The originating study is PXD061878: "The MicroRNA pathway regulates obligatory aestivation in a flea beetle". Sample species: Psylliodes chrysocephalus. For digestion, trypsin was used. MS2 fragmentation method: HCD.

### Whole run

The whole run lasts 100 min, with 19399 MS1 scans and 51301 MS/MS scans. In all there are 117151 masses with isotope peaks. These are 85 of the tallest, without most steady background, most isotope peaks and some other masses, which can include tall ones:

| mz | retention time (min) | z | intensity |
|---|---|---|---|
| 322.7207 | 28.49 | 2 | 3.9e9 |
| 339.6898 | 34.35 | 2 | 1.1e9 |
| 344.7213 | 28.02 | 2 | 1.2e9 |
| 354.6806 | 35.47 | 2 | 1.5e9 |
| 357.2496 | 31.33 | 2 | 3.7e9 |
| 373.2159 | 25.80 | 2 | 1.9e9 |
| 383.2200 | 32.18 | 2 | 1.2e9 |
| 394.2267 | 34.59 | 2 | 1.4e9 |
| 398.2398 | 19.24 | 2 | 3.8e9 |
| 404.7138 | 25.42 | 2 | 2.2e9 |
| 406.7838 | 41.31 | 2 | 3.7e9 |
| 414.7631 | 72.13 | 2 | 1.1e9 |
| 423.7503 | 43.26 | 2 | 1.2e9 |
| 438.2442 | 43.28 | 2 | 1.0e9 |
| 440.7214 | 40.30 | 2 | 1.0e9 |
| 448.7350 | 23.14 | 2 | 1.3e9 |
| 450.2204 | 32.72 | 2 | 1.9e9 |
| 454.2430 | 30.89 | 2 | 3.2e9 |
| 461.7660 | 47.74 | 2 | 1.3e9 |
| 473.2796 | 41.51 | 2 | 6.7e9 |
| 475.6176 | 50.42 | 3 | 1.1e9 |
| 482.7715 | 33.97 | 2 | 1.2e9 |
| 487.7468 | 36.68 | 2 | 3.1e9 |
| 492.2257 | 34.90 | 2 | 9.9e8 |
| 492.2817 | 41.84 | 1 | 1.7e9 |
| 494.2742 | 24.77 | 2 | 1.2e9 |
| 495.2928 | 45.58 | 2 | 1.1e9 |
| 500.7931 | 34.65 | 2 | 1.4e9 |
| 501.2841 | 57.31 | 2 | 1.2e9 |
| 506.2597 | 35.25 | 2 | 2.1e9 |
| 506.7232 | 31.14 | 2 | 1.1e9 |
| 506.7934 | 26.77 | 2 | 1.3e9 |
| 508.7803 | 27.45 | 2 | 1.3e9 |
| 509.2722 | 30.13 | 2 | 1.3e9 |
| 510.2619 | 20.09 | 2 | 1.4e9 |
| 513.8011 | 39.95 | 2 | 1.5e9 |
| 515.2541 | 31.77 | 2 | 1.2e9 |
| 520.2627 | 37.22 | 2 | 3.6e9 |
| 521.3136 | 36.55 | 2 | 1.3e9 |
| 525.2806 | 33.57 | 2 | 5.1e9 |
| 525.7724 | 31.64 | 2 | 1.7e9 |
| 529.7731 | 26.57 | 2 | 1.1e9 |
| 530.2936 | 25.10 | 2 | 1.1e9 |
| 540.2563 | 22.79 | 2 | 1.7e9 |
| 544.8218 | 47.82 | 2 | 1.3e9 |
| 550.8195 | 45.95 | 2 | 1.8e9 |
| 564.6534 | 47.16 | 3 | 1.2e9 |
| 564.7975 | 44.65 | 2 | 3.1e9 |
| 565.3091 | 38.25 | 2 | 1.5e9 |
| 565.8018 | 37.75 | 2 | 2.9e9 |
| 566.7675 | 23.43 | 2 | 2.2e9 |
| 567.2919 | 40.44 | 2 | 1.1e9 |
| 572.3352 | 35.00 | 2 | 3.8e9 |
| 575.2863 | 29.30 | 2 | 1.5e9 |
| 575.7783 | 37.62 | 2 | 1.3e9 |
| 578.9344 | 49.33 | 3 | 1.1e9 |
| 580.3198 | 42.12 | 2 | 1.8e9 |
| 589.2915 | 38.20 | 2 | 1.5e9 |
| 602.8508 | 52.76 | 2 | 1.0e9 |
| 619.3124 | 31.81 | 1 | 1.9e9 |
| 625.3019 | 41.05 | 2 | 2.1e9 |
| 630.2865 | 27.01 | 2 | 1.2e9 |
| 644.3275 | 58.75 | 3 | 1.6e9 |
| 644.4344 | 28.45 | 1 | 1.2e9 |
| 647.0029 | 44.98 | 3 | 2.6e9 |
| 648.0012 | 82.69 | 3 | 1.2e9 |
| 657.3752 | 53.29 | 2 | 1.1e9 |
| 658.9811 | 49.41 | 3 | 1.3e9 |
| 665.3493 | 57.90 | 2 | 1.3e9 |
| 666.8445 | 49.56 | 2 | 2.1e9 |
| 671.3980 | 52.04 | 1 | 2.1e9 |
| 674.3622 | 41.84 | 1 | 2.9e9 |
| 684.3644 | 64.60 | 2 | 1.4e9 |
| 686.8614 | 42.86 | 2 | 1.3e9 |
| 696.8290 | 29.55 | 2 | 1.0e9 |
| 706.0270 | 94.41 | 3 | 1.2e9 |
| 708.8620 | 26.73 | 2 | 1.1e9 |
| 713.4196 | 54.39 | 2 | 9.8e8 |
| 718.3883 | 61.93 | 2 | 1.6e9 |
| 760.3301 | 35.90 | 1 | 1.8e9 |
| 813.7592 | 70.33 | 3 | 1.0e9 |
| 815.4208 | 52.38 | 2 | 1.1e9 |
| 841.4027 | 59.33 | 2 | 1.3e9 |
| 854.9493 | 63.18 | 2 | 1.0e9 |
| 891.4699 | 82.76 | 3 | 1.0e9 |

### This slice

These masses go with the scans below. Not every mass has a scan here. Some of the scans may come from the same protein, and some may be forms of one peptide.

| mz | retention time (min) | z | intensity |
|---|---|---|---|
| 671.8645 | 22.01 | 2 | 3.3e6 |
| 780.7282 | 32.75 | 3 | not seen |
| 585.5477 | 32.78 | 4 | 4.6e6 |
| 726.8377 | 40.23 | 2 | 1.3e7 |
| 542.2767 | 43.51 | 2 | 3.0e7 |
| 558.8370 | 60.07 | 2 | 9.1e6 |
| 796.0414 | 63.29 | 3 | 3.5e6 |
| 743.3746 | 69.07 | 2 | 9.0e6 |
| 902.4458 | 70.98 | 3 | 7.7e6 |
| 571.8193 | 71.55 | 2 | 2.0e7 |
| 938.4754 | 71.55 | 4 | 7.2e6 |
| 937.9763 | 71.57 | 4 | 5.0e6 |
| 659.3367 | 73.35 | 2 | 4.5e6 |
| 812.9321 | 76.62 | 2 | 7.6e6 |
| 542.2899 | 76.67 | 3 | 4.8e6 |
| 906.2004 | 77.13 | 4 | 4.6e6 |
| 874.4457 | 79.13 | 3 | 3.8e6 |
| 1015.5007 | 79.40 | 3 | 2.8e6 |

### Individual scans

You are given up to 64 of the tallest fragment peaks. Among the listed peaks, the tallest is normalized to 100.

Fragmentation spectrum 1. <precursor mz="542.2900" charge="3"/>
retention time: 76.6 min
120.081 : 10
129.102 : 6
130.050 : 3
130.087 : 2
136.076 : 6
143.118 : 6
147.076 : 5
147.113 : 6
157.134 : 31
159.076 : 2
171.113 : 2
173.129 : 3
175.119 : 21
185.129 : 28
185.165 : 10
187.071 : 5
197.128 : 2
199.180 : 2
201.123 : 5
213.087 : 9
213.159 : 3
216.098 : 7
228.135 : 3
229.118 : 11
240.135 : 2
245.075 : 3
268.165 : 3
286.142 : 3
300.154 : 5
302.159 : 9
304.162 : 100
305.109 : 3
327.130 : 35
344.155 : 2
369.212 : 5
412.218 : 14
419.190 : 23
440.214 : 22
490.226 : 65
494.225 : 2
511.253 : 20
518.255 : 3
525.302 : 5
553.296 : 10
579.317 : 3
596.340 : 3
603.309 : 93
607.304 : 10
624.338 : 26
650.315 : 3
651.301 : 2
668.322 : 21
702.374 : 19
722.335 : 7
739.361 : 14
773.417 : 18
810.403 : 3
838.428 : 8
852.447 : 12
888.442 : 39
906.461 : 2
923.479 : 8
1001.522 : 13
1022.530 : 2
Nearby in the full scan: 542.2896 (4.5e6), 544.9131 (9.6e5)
Explained peaks:
y1: 175.119
y2: 304.162
y3: 419.190
y4: 490.226
y5: 603.309
y5++: 302.159
y6: 702.374
y7: 773.417
y8: 888.442
y9: 1001.522
b2: 185.129
b5: 511.253
b6: 624.338
b8: 852.447
b9: 923.479
b5-NH3: 494.225
b6-NH3: 607.304
b9-NH3: 906.461
a2: 157.134
a6: 596.340
int(AV-CO): 143.118
int(DA-CO): 159.076
int(AV): 171.113
int(VL-CO): 185.165
int(DA): 187.071
int(LD-CO): 201.123
int(PD): 213.087
int(VL): 213.159
int(NI): 228.135
int(LD): 229.118
int(DE): 245.075
int(DAV): 286.142
int(LDA): 300.154
int(PDN): 327.130
int(PDNI): 440.214
int(PDNIL): 553.296
int(PDNILD): 668.322
Candidate: IAPDNILDAVLADER
Confidence: 99%
Protein: Eukaryotic translation initiation factor 4 gamma 3 (PSYICH_LOCUS8672, A0A9P0GFD5)

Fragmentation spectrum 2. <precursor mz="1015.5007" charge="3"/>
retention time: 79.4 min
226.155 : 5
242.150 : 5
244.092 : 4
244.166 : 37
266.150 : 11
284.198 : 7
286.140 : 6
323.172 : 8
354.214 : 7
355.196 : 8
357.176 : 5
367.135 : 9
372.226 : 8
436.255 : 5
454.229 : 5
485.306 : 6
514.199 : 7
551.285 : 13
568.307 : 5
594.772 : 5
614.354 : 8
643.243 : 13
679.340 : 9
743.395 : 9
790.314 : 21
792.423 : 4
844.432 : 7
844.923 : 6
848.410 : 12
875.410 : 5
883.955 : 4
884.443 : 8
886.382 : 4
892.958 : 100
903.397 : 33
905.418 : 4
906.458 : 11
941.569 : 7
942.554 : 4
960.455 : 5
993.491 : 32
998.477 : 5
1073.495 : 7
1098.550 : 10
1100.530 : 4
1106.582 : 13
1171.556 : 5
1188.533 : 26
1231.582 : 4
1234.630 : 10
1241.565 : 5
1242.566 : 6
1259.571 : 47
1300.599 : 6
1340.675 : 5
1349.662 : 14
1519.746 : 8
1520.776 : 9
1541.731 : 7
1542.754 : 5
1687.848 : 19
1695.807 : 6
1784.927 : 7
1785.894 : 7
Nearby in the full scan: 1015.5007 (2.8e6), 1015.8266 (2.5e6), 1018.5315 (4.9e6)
Explained peaks:
y2: 244.166
y3: 372.226
y4: 485.306
y5: 614.354
y6: 743.395
y7: 906.458
y8: 993.491
y9: 1106.582
y10: 1234.630
y11: 1349.662
y13: 1519.746
y15: 1687.848
y15++: 844.432
y16: 1784.927
y16++: 892.958
b3: 367.135
b4: 514.199
b5: 643.243
b6: 790.314
b7: 903.397
b9: 1073.495
b10: 1188.533
b10++: 594.772
b11: 1259.571
b17++: 905.418
y2-H2O: 226.155
y3-H2O: 354.214
y3-NH3: 355.196
y16-H2O++: 883.955
y16-NH3++: 884.443
b7-NH3: 886.382
b8-H2O: 998.477
b11-H2O: 1241.565
b11-NH3: 1242.566
b18-H2O++: 960.455
a7: 875.410
a11: 1231.582
int(QL): 242.150
int(DQ): 244.092
int(APP): 266.150
int(LLG): 284.198
int(LGD): 286.140
int(PPAG): 323.172
int(LDQ): 357.176
int(PPAGL): 436.255
int(PAGLD): 454.229
int(PPAGLD): 551.285
Candidate: DNHFEFLLGDAPPAGLDQLSYEEIQPK picked at isotope +1
Confidence: 99%
Protein: Eukaryotic translation initiation factor 4 gamma 3 (PSYICH_LOCUS8672, A0A9P0GFD5)

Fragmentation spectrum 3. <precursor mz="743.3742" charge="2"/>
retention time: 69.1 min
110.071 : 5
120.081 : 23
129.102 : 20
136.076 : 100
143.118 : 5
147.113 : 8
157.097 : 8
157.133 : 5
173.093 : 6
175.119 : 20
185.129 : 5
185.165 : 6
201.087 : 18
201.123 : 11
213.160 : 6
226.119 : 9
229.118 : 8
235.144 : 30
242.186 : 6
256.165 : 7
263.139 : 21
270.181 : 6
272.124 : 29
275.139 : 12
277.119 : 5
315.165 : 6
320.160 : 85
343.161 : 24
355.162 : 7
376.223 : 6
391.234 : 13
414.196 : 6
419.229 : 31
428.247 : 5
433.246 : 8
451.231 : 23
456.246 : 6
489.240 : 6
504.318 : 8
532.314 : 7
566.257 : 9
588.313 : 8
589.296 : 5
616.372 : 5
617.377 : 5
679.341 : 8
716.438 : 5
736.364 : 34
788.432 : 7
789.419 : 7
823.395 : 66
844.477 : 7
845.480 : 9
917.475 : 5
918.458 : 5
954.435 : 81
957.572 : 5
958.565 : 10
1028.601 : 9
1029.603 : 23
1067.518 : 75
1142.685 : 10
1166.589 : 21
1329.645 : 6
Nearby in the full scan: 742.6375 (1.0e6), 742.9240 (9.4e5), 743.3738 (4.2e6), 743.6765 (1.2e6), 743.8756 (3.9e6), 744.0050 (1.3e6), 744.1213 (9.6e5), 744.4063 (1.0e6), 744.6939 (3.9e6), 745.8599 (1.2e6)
Explained peaks:
y1: 175.119
y3: 451.231
y4: 566.257
y5: 679.341
y6: 736.364
y7: 823.395
y8: 954.435
y9: 1067.518
y10: 1166.589
y11: 1329.645
b2: 157.097
b3: 320.160
b4: 419.229
b5: 532.314
a2: 129.102
a4: 391.234
a5: 504.318
int(VL-CO): 185.165
int(LD-CO): 201.123
int(VL): 213.160
int(LD): 229.118
int(VY-CO): 235.144
int(VY): 263.139
int(FE): 277.119
int(YVL): 376.223
immonium F: 120.081
immonium Y: 136.076
Candidate: GVYVLMSGLDFER
Confidence: 99%
Protein: Isovaleryl-CoA dehydrogenase, mitochondrial (PSYICH_LOCUS4367, A0A9P0G5R0)
Probable co-eluting peptide: AEAAIAIEVGEALVK, 2+, precursor 742.42. Ions: y1 147.113, b2 201.087, b3 272.124, b4 343.161, b5 456.246, y8 844.477, y10 1028.601

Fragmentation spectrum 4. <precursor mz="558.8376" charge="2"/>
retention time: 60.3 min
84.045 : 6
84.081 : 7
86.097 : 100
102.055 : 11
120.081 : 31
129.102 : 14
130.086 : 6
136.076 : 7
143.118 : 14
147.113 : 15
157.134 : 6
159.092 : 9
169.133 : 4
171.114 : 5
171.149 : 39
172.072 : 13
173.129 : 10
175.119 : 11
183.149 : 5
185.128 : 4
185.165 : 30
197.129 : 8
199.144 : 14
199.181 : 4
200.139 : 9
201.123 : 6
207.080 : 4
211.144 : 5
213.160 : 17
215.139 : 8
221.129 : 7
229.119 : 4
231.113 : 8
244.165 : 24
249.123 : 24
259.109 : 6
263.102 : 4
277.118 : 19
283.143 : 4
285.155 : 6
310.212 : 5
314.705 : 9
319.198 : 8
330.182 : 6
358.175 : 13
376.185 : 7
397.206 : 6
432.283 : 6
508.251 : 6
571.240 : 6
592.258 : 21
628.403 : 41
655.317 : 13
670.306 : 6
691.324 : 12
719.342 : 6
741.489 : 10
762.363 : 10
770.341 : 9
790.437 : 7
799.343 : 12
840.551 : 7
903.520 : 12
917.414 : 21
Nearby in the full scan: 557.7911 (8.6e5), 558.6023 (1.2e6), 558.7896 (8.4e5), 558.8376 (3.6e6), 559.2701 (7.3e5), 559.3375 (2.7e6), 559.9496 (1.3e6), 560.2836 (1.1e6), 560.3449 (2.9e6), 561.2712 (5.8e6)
Explained peaks:
y1: 147.113
y3: 319.198
y4: 432.283
y6: 628.403
y6++: 314.705
y7: 741.489
y8: 840.551
b2: 277.118
b3: 376.185
y1-H2O: 129.102
y1-NH3: 130.086
y2-H2O: 200.139
y2-NH3: 201.123
b2-H2O: 259.109
b3-H2O: 358.175
a1: 102.055
a2: 249.123
int(PV-CO): 169.133
int(LP-CO): 183.149
int(VL-CO): 185.165
int(PV): 197.129
int(LP): 211.144
int(VL): 213.160
int(IT): 215.139
int(VLP): 310.212
immonium E-H2O: 84.045
immonium K-NH3: 84.081
immonium L/I: 86.097
immonium F: 120.081
Candidate: EFVLPVITAK
Confidence: 99%
Protein: Eukaryotic translation initiation factor 4 gamma 3 (PSYICH_LOCUS8672, A0A9P0GFD5)

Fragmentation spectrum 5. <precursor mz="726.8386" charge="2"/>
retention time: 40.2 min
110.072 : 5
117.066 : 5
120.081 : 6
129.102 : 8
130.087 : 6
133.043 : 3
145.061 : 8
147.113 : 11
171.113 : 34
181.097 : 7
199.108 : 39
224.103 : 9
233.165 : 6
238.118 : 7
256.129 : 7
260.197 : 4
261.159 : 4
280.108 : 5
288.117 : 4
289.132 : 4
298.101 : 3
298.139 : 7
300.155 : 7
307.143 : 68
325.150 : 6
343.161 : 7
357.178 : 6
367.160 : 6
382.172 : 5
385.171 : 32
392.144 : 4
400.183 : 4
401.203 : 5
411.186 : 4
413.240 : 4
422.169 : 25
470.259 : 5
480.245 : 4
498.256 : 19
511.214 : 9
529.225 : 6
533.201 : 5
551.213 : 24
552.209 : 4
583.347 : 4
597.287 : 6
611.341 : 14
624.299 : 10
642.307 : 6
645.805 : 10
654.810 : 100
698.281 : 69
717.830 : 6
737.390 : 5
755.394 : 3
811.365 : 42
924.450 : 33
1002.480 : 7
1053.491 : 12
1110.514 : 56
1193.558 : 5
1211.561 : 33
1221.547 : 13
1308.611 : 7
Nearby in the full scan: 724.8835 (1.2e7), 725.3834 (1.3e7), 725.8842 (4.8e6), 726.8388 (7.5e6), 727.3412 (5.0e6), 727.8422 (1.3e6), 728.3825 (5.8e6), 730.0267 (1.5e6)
Explained peaks:
y1: 147.113
y2: 307.143
y3: 422.169
y4: 551.213
y5: 698.281
y6: 811.365
y7: 924.450
y8: 1053.491
y9: 1110.514
y10: 1211.561
y11: 1308.611
y11++: 654.810
b2: 145.061
b4: 343.161
b5: 400.183
b6: 529.225
b7: 642.307
b8: 755.394
y1-H2O: 129.102
y1-NH3: 130.087
y2-H2O: 289.132
y4-H2O: 533.201
y10-H2O: 1193.558
y11-H2O++: 645.805
b3-H2O: 224.103
b4-H2O: 325.150
b5-H2O: 382.172
b6-H2O: 511.214
b7-H2O: 624.299
b8-H2O: 737.390
a2: 117.066
precursor-H2O++: 717.830
int(PT-CO): 171.113
int(PT-H2O): 181.097
int(PT): 199.108
int(IF-CO): 233.165
int(PTG-H2O): 238.118
int(PTG): 256.129
int(IF): 261.159
int(TGE): 288.117
int(GEL): 300.155
int(PTGE): 385.171
int(FED): 392.144
int(TGEL): 401.203
int(GELI): 413.240
int(PTGEL): 498.256
int(PTGELI): 611.341
immonium F: 120.081
immonium C(cam): 133.043
Candidate: GSPTGELIFEDC(cam)K
Confidence: 99%
Protein: Isovaleryl-CoA dehydrogenase, mitochondrial (PSYICH_LOCUS4367, A0A9P0G5R0)

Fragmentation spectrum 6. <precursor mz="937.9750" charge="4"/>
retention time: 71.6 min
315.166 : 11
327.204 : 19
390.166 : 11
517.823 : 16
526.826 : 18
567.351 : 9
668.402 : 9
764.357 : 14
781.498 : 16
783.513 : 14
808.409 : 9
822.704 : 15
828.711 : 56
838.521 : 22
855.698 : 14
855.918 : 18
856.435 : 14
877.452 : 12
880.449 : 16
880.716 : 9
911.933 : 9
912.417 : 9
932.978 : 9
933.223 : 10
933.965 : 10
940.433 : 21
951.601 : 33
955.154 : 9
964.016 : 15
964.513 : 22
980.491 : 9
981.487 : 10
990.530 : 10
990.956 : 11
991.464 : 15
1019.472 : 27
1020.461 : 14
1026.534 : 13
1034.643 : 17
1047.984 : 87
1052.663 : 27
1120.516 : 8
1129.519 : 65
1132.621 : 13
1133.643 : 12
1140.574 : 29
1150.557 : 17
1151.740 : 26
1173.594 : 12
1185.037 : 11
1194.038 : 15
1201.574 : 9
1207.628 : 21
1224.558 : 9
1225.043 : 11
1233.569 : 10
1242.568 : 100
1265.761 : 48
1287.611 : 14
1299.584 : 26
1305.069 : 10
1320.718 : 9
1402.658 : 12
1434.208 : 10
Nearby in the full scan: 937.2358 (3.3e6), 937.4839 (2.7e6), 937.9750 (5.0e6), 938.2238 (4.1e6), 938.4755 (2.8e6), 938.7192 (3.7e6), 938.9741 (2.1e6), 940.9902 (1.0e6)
Explained peaks:
y6: 764.357
y7: 877.452
y8: 990.530
y9: 1150.557
y10: 1287.611
y11: 1402.658
y15++: 911.933
y16++: 940.433
y17++: 990.956
y18++: 1019.472
y19++: 1047.984
y20++: 1129.519
y21++: 1194.038
y22++: 1242.568
y22+++: 828.711
y23++: 1299.584
b7: 668.402
b8: 781.498
b9: 838.521
b10: 951.601
b11: 1052.663
b11++: 526.826
b13: 1265.761
b20++: 964.016
y20-H2O++: 1120.516
y21-H2O++: 1185.037
y22-H2O++: 1233.569
b11-H2O: 1034.643
b11-H2O++: 517.823
b12-H2O++: 567.351
int(TVN): 315.166
int(PEY): 390.166
b20++ M+1: 964.513
y17++ M+1: 991.464
Candidate: KLGQLGALGITVNPEYGGTGGSYLDHC(cam)IIMEELSR
Confidence: 99%
Protein: Isovaleryl-CoA dehydrogenase, mitochondrial (PSYICH_LOCUS4367, A0A9P0G5R0)

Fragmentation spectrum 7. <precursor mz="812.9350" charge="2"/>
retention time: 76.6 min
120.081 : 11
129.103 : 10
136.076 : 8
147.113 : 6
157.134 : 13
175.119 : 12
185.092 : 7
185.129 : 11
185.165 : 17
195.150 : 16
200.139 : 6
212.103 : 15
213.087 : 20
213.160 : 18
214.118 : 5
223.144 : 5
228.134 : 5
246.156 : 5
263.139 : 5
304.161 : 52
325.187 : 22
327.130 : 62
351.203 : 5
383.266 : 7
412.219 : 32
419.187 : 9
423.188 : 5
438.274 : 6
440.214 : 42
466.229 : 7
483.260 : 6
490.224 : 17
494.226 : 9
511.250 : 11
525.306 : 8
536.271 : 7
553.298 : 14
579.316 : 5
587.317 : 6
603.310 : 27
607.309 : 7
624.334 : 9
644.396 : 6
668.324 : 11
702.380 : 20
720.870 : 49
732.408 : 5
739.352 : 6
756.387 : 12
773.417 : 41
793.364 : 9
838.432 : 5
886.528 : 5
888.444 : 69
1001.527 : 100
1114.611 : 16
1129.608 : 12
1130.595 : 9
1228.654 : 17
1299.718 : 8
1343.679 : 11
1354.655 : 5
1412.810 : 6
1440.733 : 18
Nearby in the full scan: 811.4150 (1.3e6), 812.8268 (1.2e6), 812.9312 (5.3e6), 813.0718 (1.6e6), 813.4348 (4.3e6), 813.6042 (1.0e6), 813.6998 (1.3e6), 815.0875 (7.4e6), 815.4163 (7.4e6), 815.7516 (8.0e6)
Same neutral mass as scan 1, at another charge and at about the same time. The peaks in common include scan 1's y2, y3, y4, y5, y6, y7, y8 and y9.
Explained peaks:
y1: 175.119
y2: 304.161
y3: 419.187
y4: 490.224
y5: 603.310
y6: 702.380
y7: 773.417
y8: 888.444
y9: 1001.527
y10: 1114.611
y11: 1228.654
y12: 1343.679
y13: 1440.733
y13++: 720.870
y14++: 756.387
b2: 185.129
b5: 511.250
b6: 624.334
b5-NH3: 494.226
b6-NH3: 607.309
a2: 157.134
a5: 483.260
int(PD-CO): 185.092
int(VL-CO): 185.165
int(NI-CO): 200.139
int(PD): 213.087
int(VL): 213.160
int(NI): 228.134
int(PDN): 327.130
int(PDNI): 440.214
int(PDNIL): 553.298
int(PDNILD): 668.324
Candidate: IAPDNILDAVLADER
Confidence: 99%
Protein: Eukaryotic translation initiation factor 4 gamma 3 (PSYICH_LOCUS8672, A0A9P0GFD5)

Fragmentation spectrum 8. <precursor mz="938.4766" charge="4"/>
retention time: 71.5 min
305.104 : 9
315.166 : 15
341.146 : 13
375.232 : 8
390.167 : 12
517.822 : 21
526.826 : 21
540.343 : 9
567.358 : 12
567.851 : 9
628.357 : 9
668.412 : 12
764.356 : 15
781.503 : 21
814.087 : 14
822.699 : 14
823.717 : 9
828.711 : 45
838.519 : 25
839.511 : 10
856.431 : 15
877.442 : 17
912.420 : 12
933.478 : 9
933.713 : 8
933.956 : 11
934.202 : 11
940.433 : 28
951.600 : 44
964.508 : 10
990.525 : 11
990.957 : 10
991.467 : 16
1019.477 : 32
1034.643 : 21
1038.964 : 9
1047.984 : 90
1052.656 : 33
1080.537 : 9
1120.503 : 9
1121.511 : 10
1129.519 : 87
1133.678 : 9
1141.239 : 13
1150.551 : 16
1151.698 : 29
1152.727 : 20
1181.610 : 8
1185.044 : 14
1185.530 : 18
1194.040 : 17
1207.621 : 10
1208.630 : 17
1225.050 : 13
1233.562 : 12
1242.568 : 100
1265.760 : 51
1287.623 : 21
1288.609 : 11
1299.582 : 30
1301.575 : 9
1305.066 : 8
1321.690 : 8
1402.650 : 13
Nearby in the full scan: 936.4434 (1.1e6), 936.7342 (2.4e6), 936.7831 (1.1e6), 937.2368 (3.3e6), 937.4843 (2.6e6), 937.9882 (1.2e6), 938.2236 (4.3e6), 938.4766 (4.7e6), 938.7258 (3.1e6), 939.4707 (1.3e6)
Explained peaks:
y3: 375.232
y6: 764.356
y7: 877.442
y8: 990.525
y9: 1150.551
y10: 1287.623
y11: 1402.650
y16++: 940.433
y17++: 990.957
y18++: 1019.477
y19++: 1047.984
y20++: 1129.519
y21++: 1194.040
y22++: 1242.568
y22+++: 828.711
y23++: 1299.582
b5: 540.343
b7: 668.412
b8: 781.503
b9: 838.519
b10: 951.600
b11: 1052.656
b11++: 526.826
b12: 1151.698
b13: 1265.760
y19-H2O++: 1038.964
y20-H2O++: 1120.503
y21-H2O++: 1185.044
y21-NH3++: 1185.530
y22-H2O++: 1233.562
b11-H2O: 1034.643
b11-H2O++: 517.822
b12-H2O++: 567.358
b12-NH3++: 567.851
precursor-H2O++++: 933.478
precursor-NH3++++: 933.713
int(TVN): 315.166
int(NPE): 341.146
int(PEY): 390.167
precursor-NH3++++ M+1: 933.956
precursor-NH3++++ M+2: 934.202
y17++ M+1: 991.467
Candidate: KLGQLGALGITVNPEYGGTGGSYLDHC(cam)IIMEELSR picked at isotope +2
Confidence: 99%
Protein: Isovaleryl-CoA dehydrogenase, mitochondrial (PSYICH_LOCUS4367, A0A9P0G5R0)

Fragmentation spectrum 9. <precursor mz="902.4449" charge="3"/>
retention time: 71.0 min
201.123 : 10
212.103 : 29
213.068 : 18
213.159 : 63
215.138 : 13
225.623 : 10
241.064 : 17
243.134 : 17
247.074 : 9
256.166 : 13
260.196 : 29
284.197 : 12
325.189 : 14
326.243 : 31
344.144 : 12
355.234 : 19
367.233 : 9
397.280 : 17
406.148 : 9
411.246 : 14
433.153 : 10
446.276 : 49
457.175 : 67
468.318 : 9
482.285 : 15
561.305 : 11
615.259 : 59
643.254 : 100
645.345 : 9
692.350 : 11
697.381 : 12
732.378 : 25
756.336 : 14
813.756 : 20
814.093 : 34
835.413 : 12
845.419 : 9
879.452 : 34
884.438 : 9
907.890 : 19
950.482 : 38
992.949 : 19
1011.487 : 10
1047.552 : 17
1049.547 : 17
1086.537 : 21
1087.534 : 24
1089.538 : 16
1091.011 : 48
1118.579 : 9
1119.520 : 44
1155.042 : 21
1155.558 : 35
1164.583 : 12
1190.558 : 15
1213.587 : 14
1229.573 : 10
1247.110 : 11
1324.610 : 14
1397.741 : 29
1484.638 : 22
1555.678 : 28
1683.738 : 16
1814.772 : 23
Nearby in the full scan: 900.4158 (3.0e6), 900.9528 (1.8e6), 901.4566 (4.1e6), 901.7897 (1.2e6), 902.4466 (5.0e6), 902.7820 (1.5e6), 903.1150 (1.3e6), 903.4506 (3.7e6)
Explained peaks:
y3: 411.246
y4: 482.285
y5: 645.345
y6: 732.378
y7: 879.452
y8: 950.482
y9: 1049.547
y10: 1164.583
y11: 1324.610
y12: 1484.638
y13: 1555.678
y14: 1683.738
y15: 1814.772
y15++: 907.890
y17++: 992.949
y19++: 1091.011
y20++: 1119.520
y21++: 1155.042
y22++: 1190.558
y23++: 1247.110
b2: 213.159
b3: 326.243
b4: 397.280
b5: 468.318
int(LAA): 256.166
int(VLA): 284.197
int(AGPV): 325.189
int(VLAA): 355.234
int(PVGI): 367.233
Candidate: LVLAAGPVGIMQAC(cam)C(cam)DVAFSYAHVR
Confidence: 90%
Protein: Isovaleryl-CoA dehydrogenase, mitochondrial (PSYICH_LOCUS4367, A0A9P0G5R0)

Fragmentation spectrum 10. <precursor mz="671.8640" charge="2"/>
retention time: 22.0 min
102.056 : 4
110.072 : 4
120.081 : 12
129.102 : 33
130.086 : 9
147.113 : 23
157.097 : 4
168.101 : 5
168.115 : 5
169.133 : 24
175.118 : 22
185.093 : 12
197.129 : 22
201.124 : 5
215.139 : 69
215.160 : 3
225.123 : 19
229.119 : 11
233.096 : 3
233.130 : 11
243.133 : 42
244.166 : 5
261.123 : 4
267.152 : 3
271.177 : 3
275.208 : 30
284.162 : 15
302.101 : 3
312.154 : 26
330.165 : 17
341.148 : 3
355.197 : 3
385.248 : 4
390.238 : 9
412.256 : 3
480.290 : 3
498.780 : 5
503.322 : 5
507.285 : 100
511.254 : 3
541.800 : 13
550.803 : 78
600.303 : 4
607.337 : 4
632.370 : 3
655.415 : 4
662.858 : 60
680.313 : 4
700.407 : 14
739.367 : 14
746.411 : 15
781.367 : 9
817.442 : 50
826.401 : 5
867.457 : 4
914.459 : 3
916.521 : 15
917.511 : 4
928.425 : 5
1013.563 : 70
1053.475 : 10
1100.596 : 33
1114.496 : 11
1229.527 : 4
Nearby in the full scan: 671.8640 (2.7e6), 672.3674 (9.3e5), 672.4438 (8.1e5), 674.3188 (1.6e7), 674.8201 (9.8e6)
Explained peaks:
y1: 147.113
y2: 275.208
y3: 390.238
y4: 503.322
y5: 632.370
y6: 746.411
y7: 817.442
y8: 916.521
y9: 1013.563
y9++: 507.285
y10: 1100.596
y10++: 550.803
y11++: 607.337
b2: 243.133
b3: 330.165
y1-H2O: 129.102
y1-NH3: 130.086
y9-NH3++: 498.780
y10-H2O++: 541.800
b2-H2O: 225.123
b3-H2O: 312.154
a1: 102.056
a2: 215.139
precursor-H2O++: 662.858
int(SP-CO): 157.097
int(PV-CO): 169.133
int(SP): 185.093
int(PV): 197.129
int(LS): 201.124
int(ID): 229.119
int(SPV): 284.162
int(SPVA): 355.197
int(PVANE): 511.254
Candidate: ELSPVANEIDKK
Confidence: 99%
Protein: Isovaleryl-CoA dehydrogenase, mitochondrial (PSYICH_LOCUS4367, A0A9P0G5R0)

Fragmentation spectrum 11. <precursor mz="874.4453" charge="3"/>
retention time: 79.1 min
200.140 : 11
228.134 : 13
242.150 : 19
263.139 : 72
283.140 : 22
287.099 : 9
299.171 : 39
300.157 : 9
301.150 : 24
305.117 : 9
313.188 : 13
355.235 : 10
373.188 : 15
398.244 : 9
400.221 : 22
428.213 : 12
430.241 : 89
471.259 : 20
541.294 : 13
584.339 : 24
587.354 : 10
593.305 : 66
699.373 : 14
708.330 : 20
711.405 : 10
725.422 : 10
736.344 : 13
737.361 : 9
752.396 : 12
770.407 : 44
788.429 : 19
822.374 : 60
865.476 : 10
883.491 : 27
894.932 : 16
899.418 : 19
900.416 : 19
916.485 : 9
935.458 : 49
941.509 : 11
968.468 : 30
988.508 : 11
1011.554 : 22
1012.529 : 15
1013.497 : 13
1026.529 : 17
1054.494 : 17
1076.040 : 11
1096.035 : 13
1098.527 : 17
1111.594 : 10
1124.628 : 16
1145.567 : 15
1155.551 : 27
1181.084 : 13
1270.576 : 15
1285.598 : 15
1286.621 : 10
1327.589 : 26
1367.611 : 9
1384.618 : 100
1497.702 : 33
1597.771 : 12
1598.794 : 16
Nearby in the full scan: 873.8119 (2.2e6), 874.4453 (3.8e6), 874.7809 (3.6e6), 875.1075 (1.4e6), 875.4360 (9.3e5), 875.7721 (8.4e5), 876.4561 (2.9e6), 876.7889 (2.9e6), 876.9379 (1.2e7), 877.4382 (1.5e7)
Explained peaks:
y4: 430.241
y5: 593.305
y6: 708.330
y7: 822.374
y8: 935.458
y9: 1098.527
y10: 1155.551
y11: 1270.576
y12: 1327.589
y13: 1384.618
y14: 1497.702
y20++: 1076.040
b3: 301.150
b4: 400.221
b5: 471.259
b6: 584.339
b7: 699.373
b8: 770.407
b9: 883.491
b10: 1011.554
b11: 1124.628
y13-NH3: 1367.611
b3-H2O: 283.140
b8-H2O: 752.396
b9-H2O: 865.476
int(QV-CO): 200.140
int(QV): 228.134
int(IQ): 242.150
int(GGN(deam)G): 287.099
int(QVA): 299.171
int(ALD): 300.157
int(AIQ): 313.188
int(IQI): 355.235
int(DAIQ): 428.213
Candidate: ATQVALDAIQILGGN(deam)GYINDYPTGR
Confidence: 99%
Protein: Isovaleryl-CoA dehydrogenase, mitochondrial (PSYICH_LOCUS4367, A0A9P0G5R0)

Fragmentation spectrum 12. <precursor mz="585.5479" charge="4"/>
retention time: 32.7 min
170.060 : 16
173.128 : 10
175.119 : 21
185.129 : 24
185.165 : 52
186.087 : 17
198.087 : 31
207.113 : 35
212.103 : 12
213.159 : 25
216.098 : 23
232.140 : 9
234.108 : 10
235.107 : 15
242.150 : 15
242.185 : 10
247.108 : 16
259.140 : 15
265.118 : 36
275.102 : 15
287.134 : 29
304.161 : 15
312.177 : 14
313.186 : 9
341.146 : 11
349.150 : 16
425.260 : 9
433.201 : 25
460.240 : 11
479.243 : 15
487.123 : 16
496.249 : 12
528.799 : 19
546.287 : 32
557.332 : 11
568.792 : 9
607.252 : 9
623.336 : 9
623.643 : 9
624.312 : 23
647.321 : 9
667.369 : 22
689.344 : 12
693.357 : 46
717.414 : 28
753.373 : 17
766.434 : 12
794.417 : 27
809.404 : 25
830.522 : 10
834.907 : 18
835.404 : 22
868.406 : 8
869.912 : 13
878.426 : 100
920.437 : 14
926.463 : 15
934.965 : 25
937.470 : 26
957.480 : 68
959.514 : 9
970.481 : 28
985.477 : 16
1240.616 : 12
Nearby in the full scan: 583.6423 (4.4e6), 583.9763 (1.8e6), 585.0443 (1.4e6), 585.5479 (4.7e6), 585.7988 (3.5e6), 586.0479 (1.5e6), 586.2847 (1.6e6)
Explained peaks:
y1: 175.119
y2: 312.177
y3: 425.260
y5: 667.369
y6: 766.434
y7: 926.463
y10: 1240.616
y11++: 689.344
y13++: 753.373
y14++: 834.907
y15++: 878.426
y16++: 934.965
y16+++: 623.643
y17++: 970.481
y17+++: 647.321
b3: 216.098
b4: 287.134
y9-NH3++: 568.792
y15-NH3++: 869.912
b3-H2O: 198.087
a4: 259.140
int(GAI): 242.150
int(GAIA): 313.186
y14++ M+1: 835.404
Candidate: ASGAIALSYGAHSNLC(cam)VNQIHR
Confidence: 99%
Protein: Isovaleryl-CoA dehydrogenase, mitochondrial (PSYICH_LOCUS4367, A0A9P0G5R0)

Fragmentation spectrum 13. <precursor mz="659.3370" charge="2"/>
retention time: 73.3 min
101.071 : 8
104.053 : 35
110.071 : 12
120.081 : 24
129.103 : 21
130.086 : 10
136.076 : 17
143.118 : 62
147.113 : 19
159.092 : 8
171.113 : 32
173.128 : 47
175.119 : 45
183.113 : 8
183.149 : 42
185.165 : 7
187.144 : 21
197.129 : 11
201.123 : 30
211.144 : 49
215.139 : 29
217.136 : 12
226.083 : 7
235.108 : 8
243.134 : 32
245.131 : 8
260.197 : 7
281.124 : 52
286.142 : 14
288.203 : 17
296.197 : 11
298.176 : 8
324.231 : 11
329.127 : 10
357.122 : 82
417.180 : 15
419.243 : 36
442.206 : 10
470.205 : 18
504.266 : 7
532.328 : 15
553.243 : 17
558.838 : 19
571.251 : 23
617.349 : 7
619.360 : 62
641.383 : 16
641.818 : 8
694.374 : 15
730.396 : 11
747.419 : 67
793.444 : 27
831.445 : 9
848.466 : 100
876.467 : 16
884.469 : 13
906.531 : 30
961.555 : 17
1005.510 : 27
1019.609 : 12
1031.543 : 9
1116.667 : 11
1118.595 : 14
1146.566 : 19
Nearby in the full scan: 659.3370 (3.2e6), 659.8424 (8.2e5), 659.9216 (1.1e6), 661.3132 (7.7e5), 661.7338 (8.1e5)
Explained peaks:
y1: 175.119
y2: 288.203
y3: 419.243
y4: 532.328
y5: 619.360
y6: 747.419
y7: 848.466
y8: 961.555
b2: 226.083
b3: 357.122
b4: 470.205
b5: 571.251
y6-NH3: 730.396
y7-NH3: 831.445
b5-H2O: 553.243
a3: 329.127
immonium Q: 101.071
immonium M: 104.053
Candidate: (pyro)-QNMLTQSIMLR
Confidence: 99%
Protein: Eukaryotic translation initiation factor 4 gamma 3 (PSYICH_LOCUS8672, A0A9P0GFD5)
Probable co-eluting peptide: SLPLIVLETGFK, 2+, precursor 658.90. Ions: y1 147.113, b2 201.123, b3 298.176, y6 694.374, y7 793.444, y8 906.531, y9 1019.609, y10 1116.667

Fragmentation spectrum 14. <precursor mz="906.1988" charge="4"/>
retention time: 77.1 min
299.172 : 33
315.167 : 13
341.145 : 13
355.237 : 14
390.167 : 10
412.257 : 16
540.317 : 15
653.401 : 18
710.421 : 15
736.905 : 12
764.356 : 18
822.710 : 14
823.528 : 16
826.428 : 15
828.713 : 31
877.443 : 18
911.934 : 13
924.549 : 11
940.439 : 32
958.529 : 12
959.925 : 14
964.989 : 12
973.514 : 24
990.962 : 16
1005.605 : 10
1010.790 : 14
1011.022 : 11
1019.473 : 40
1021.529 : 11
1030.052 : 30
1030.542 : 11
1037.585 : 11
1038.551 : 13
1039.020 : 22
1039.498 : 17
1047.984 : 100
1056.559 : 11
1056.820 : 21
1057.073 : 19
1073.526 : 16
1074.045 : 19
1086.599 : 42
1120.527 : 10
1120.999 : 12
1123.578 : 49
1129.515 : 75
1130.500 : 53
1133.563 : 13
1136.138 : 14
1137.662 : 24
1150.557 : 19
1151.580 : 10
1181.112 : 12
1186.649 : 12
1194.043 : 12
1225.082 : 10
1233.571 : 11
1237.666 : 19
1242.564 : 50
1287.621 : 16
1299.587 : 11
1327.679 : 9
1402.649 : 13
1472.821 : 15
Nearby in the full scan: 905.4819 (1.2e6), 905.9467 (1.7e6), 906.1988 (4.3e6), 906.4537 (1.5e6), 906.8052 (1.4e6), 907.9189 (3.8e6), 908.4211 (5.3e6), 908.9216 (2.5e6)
Explained peaks:
y6: 764.356
y7: 877.443
y9: 1150.557
y10: 1287.621
y11: 1402.649
y15++: 911.934
y16++: 940.439
y17++: 990.962
y18++: 1019.473
y19++: 1047.984
y20++: 1129.515
y21++: 1194.043
y22++: 1242.564
y22+++: 828.713
y23++: 1299.587
b3: 299.172
b4: 412.257
b6: 540.317
b7: 653.401
b8: 710.421
b10: 924.549
b12: 1137.662
y20-NH3++: 1120.999
b11-H2O: 1005.605
int(TVN): 315.167
int(NPE): 341.145
int(LGAL): 355.237
int(PEY): 390.167
Candidate: LGQLGALGITVNPEYGGTGGSYLDHC(cam)IIMEELSR picked at isotope +1
Confidence: 99%
Protein: Isovaleryl-CoA dehydrogenase, mitochondrial (PSYICH_LOCUS4367, A0A9P0G5R0)

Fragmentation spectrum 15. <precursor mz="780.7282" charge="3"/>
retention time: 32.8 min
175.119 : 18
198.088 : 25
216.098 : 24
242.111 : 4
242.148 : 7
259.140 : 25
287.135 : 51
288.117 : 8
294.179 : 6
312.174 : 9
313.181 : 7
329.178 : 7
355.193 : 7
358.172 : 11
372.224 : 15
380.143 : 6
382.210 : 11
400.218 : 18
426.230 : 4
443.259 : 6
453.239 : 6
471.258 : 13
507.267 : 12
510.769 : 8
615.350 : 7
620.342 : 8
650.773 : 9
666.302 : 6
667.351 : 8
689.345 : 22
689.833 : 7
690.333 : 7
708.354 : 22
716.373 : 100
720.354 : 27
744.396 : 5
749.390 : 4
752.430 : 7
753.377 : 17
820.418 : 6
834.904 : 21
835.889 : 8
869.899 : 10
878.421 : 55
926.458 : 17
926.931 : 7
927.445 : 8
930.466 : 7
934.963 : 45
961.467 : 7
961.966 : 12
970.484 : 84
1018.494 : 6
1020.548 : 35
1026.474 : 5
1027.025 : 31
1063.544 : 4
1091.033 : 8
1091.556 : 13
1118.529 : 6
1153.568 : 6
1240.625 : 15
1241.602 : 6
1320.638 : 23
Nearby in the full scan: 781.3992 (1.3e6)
Explained peaks:
y1: 175.119
y2: 312.174
y5: 667.351
y7: 926.458
y10: 1240.625
y11++: 689.345
y13++: 753.377
y14++: 834.904
y15++: 878.421
y16++: 934.963
y17++: 970.484
y18++: 1027.025
b3: 216.098
b4: 287.135
b5: 400.218
b6: 471.258
y15-NH3++: 869.899
y17-H2O++: 961.467
y17-NH3++: 961.966
y18-NH3++: 1018.494
b3-H2O: 198.088
b5-H2O: 382.210
b6-H2O: 453.239
a4: 259.140
a5: 372.224
a6: 443.259
int(QI): 242.148
Candidate: ASGAIALSYGAHSNLC(cam)VNQIHR picked at isotope +1
Confidence: 99%
Protein: Isovaleryl-CoA dehydrogenase, mitochondrial (PSYICH_LOCUS4367, A0A9P0G5R0)

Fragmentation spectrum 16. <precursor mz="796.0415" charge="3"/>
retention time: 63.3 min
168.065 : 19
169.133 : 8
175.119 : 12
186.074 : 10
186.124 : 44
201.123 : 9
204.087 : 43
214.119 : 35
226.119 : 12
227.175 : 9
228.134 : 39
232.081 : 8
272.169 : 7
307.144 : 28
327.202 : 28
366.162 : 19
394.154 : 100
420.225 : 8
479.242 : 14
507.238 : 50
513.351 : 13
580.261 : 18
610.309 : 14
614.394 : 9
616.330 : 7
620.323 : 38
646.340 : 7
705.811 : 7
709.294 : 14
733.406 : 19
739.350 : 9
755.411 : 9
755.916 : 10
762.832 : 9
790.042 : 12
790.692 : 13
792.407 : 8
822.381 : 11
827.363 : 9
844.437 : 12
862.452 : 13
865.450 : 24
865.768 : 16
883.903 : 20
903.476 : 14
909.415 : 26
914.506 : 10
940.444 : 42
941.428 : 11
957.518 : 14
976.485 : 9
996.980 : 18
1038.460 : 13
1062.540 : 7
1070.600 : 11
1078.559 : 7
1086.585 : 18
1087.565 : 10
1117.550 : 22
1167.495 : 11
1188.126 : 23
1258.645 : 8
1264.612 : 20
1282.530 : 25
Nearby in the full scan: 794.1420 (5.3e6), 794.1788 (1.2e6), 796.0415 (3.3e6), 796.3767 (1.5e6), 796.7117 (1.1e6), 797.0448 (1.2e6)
Explained peaks:
y2: 307.144
y3: 420.225
y4: 580.261
y5: 709.294
y6: 822.381
y7: 909.415
y8: 1038.460
y9: 1167.495
y10: 1282.530
y11++: 705.811
y12++: 762.832
y13++: 827.363
y14++: 883.903
y15++: 940.444
y16++: 996.980
b3: 394.154
b4: 507.238
b5: 620.323
b6: 733.406
b7: 862.452
b8: 976.485
b10++: 610.309
b12++: 739.350
b7-H2O: 844.437
b9-H2O: 1086.585
b9-NH3: 1087.565
a3: 366.162
a4: 479.242
precursor-H2O+++: 790.042
int(SL): 201.123
int(IL): 227.175
Candidate: C(pyrocam)LHILLENKDEESLEC(cam)LC(cam)K
Confidence: 70%
Also possible: something else (confidence 30%)
Protein: Eukaryotic translation initiation factor 4 gamma 3 (PSYICH_LOCUS8672, A0A9P0GFD5), if the peptide is right

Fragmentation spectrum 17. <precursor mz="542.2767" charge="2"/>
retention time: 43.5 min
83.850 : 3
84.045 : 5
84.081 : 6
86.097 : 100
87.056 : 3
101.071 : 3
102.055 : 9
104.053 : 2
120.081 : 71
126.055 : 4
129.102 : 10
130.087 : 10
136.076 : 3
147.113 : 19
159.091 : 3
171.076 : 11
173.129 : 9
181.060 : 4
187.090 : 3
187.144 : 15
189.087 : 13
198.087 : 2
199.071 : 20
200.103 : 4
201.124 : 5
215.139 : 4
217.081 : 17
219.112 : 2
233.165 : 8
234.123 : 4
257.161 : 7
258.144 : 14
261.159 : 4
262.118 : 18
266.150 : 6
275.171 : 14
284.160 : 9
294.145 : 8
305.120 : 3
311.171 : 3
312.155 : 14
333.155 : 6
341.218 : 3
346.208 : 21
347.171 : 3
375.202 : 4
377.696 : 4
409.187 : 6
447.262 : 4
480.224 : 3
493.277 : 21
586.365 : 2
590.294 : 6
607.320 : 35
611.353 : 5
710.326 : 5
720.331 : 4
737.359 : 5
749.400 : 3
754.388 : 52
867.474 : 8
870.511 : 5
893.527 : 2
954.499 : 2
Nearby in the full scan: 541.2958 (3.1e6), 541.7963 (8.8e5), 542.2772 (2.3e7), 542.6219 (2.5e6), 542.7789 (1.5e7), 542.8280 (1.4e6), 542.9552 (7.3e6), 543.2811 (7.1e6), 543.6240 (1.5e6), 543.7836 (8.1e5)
Explained peaks:
y1: 147.113
y2: 275.171
y3: 346.208
y4: 493.277
y5: 607.320
y6: 754.388
y6++: 377.696
y7: 867.474
y8: 954.499
b2: 217.081
y1-H2O: 129.102
y1-NH3: 130.087
y2-H2O: 257.161
y2-NH3: 258.144
y5-NH3: 590.294
y6-NH3: 737.359
b2-H2O: 199.071
b3-H2O: 312.155
b6-H2O: 720.331
a1: 102.055
a2: 189.087
int(SI-CO): 173.129
int(AQ): 200.103
int(SI): 201.124
int(FA): 219.112
int(IF-CO): 233.165
int(FN-CO): 234.123
int(IF): 261.159
int(FN): 262.118
int(NFA): 333.155
int(FAQ): 347.171
int(IFN): 375.202
int(FNF): 409.187
int(FNFA): 480.224
immonium E-H2O: 84.045
immonium K-NH3: 84.081
immonium L/I: 86.097
immonium N: 87.056
immonium Q: 101.071
immonium F: 120.081
Candidate: ESIFNFAQK
Confidence: 99%
Protein: Isovaleryl-CoA dehydrogenase, mitochondrial (PSYICH_LOCUS4367, A0A9P0G5R0)

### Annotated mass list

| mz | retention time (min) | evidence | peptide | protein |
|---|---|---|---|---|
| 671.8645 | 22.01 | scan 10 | ELSPVANEIDKK | Isovaleryl-CoA dehydrogenase, mitochondrial (A0A9P0G5R0) |
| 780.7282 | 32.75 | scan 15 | ASGAIALSYGAHSNLC(cam)VNQIHR picked at isotope +1 | Isovaleryl-CoA dehydrogenase, mitochondrial (A0A9P0G5R0) |
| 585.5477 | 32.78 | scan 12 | ASGAIALSYGAHSNLC(cam)VNQIHR | Isovaleryl-CoA dehydrogenase, mitochondrial (A0A9P0G5R0) |
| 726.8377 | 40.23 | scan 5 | GSPTGELIFEDC(cam)K | Isovaleryl-CoA dehydrogenase, mitochondrial (A0A9P0G5R0) |
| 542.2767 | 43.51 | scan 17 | ESIFNFAQK | Isovaleryl-CoA dehydrogenase, mitochondrial (A0A9P0G5R0) |
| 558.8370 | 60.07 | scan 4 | EFVLPVITAK | Eukaryotic translation initiation factor 4 gamma 3 (A0A9P0GFD5) |
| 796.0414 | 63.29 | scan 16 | C(pyrocam)LHILLENKDEESLEC(cam)LC(cam)K (uncertain) | Eukaryotic translation initiation factor 4 gamma 3 (A0A9P0GFD5), if the peptide is right |
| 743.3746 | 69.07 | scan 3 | GVYVLMSGLDFER | Isovaleryl-CoA dehydrogenase, mitochondrial (A0A9P0G5R0) |
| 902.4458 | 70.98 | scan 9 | LVLAAGPVGIMQAC(cam)C(cam)DVAFSYAHVR | Isovaleryl-CoA dehydrogenase, mitochondrial (A0A9P0G5R0) |
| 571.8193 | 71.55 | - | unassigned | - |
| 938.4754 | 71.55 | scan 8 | KLGQLGALGITVNPEYGGTGGSYLDHC(cam)IIMEELSR picked at isotope +2 | Isovaleryl-CoA dehydrogenase, mitochondrial (A0A9P0G5R0) |
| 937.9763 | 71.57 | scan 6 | KLGQLGALGITVNPEYGGTGGSYLDHC(cam)IIMEELSR | Isovaleryl-CoA dehydrogenase, mitochondrial (A0A9P0G5R0) |
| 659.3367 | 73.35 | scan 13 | (pyro)-QNMLTQSIMLR | Eukaryotic translation initiation factor 4 gamma 3 (A0A9P0GFD5) |
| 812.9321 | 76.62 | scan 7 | IAPDNILDAVLADER | Eukaryotic translation initiation factor 4 gamma 3 (A0A9P0GFD5) |
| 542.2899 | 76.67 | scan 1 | IAPDNILDAVLADER | Eukaryotic translation initiation factor 4 gamma 3 (A0A9P0GFD5) |
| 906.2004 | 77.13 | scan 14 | LGQLGALGITVNPEYGGTGGSYLDHC(cam)IIMEELSR picked at isotope +1 | Isovaleryl-CoA dehydrogenase, mitochondrial (A0A9P0G5R0) |
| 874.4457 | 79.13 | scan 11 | ATQVALDAIQILGGN(deam)GYINDYPTGR | Isovaleryl-CoA dehydrogenase, mitochondrial (A0A9P0G5R0) |
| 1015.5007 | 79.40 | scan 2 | DNHFEFLLGDAPPAGLDQLSYEEIQPK picked at isotope +1 | Eukaryotic translation initiation factor 4 gamma 3 (A0A9P0GFD5) |

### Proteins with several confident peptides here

- Scans 1, 2, 4, 7 and 13: 4 peptides of Eukaryotic translation initiation factor 4 gamma 3 (PSYICH_LOCUS8672, A0A9P0GFD5). These scans cover residues 280-289, 693-707, 952-962 and 1449-1475 of its 1635 residues. Scan 16 may belong here too.
- Scans 3, 5, 6, 8, 9, 10, 11, 12, 14, 15 and 17: 9 peptides of Isovaleryl-CoA dehydrogenase, mitochondrial (PSYICH_LOCUS4367, A0A9P0G5R0). These scans cover residues 45-65, 77-133, 241-253, 266-303 and 362-386 of its 417 residues.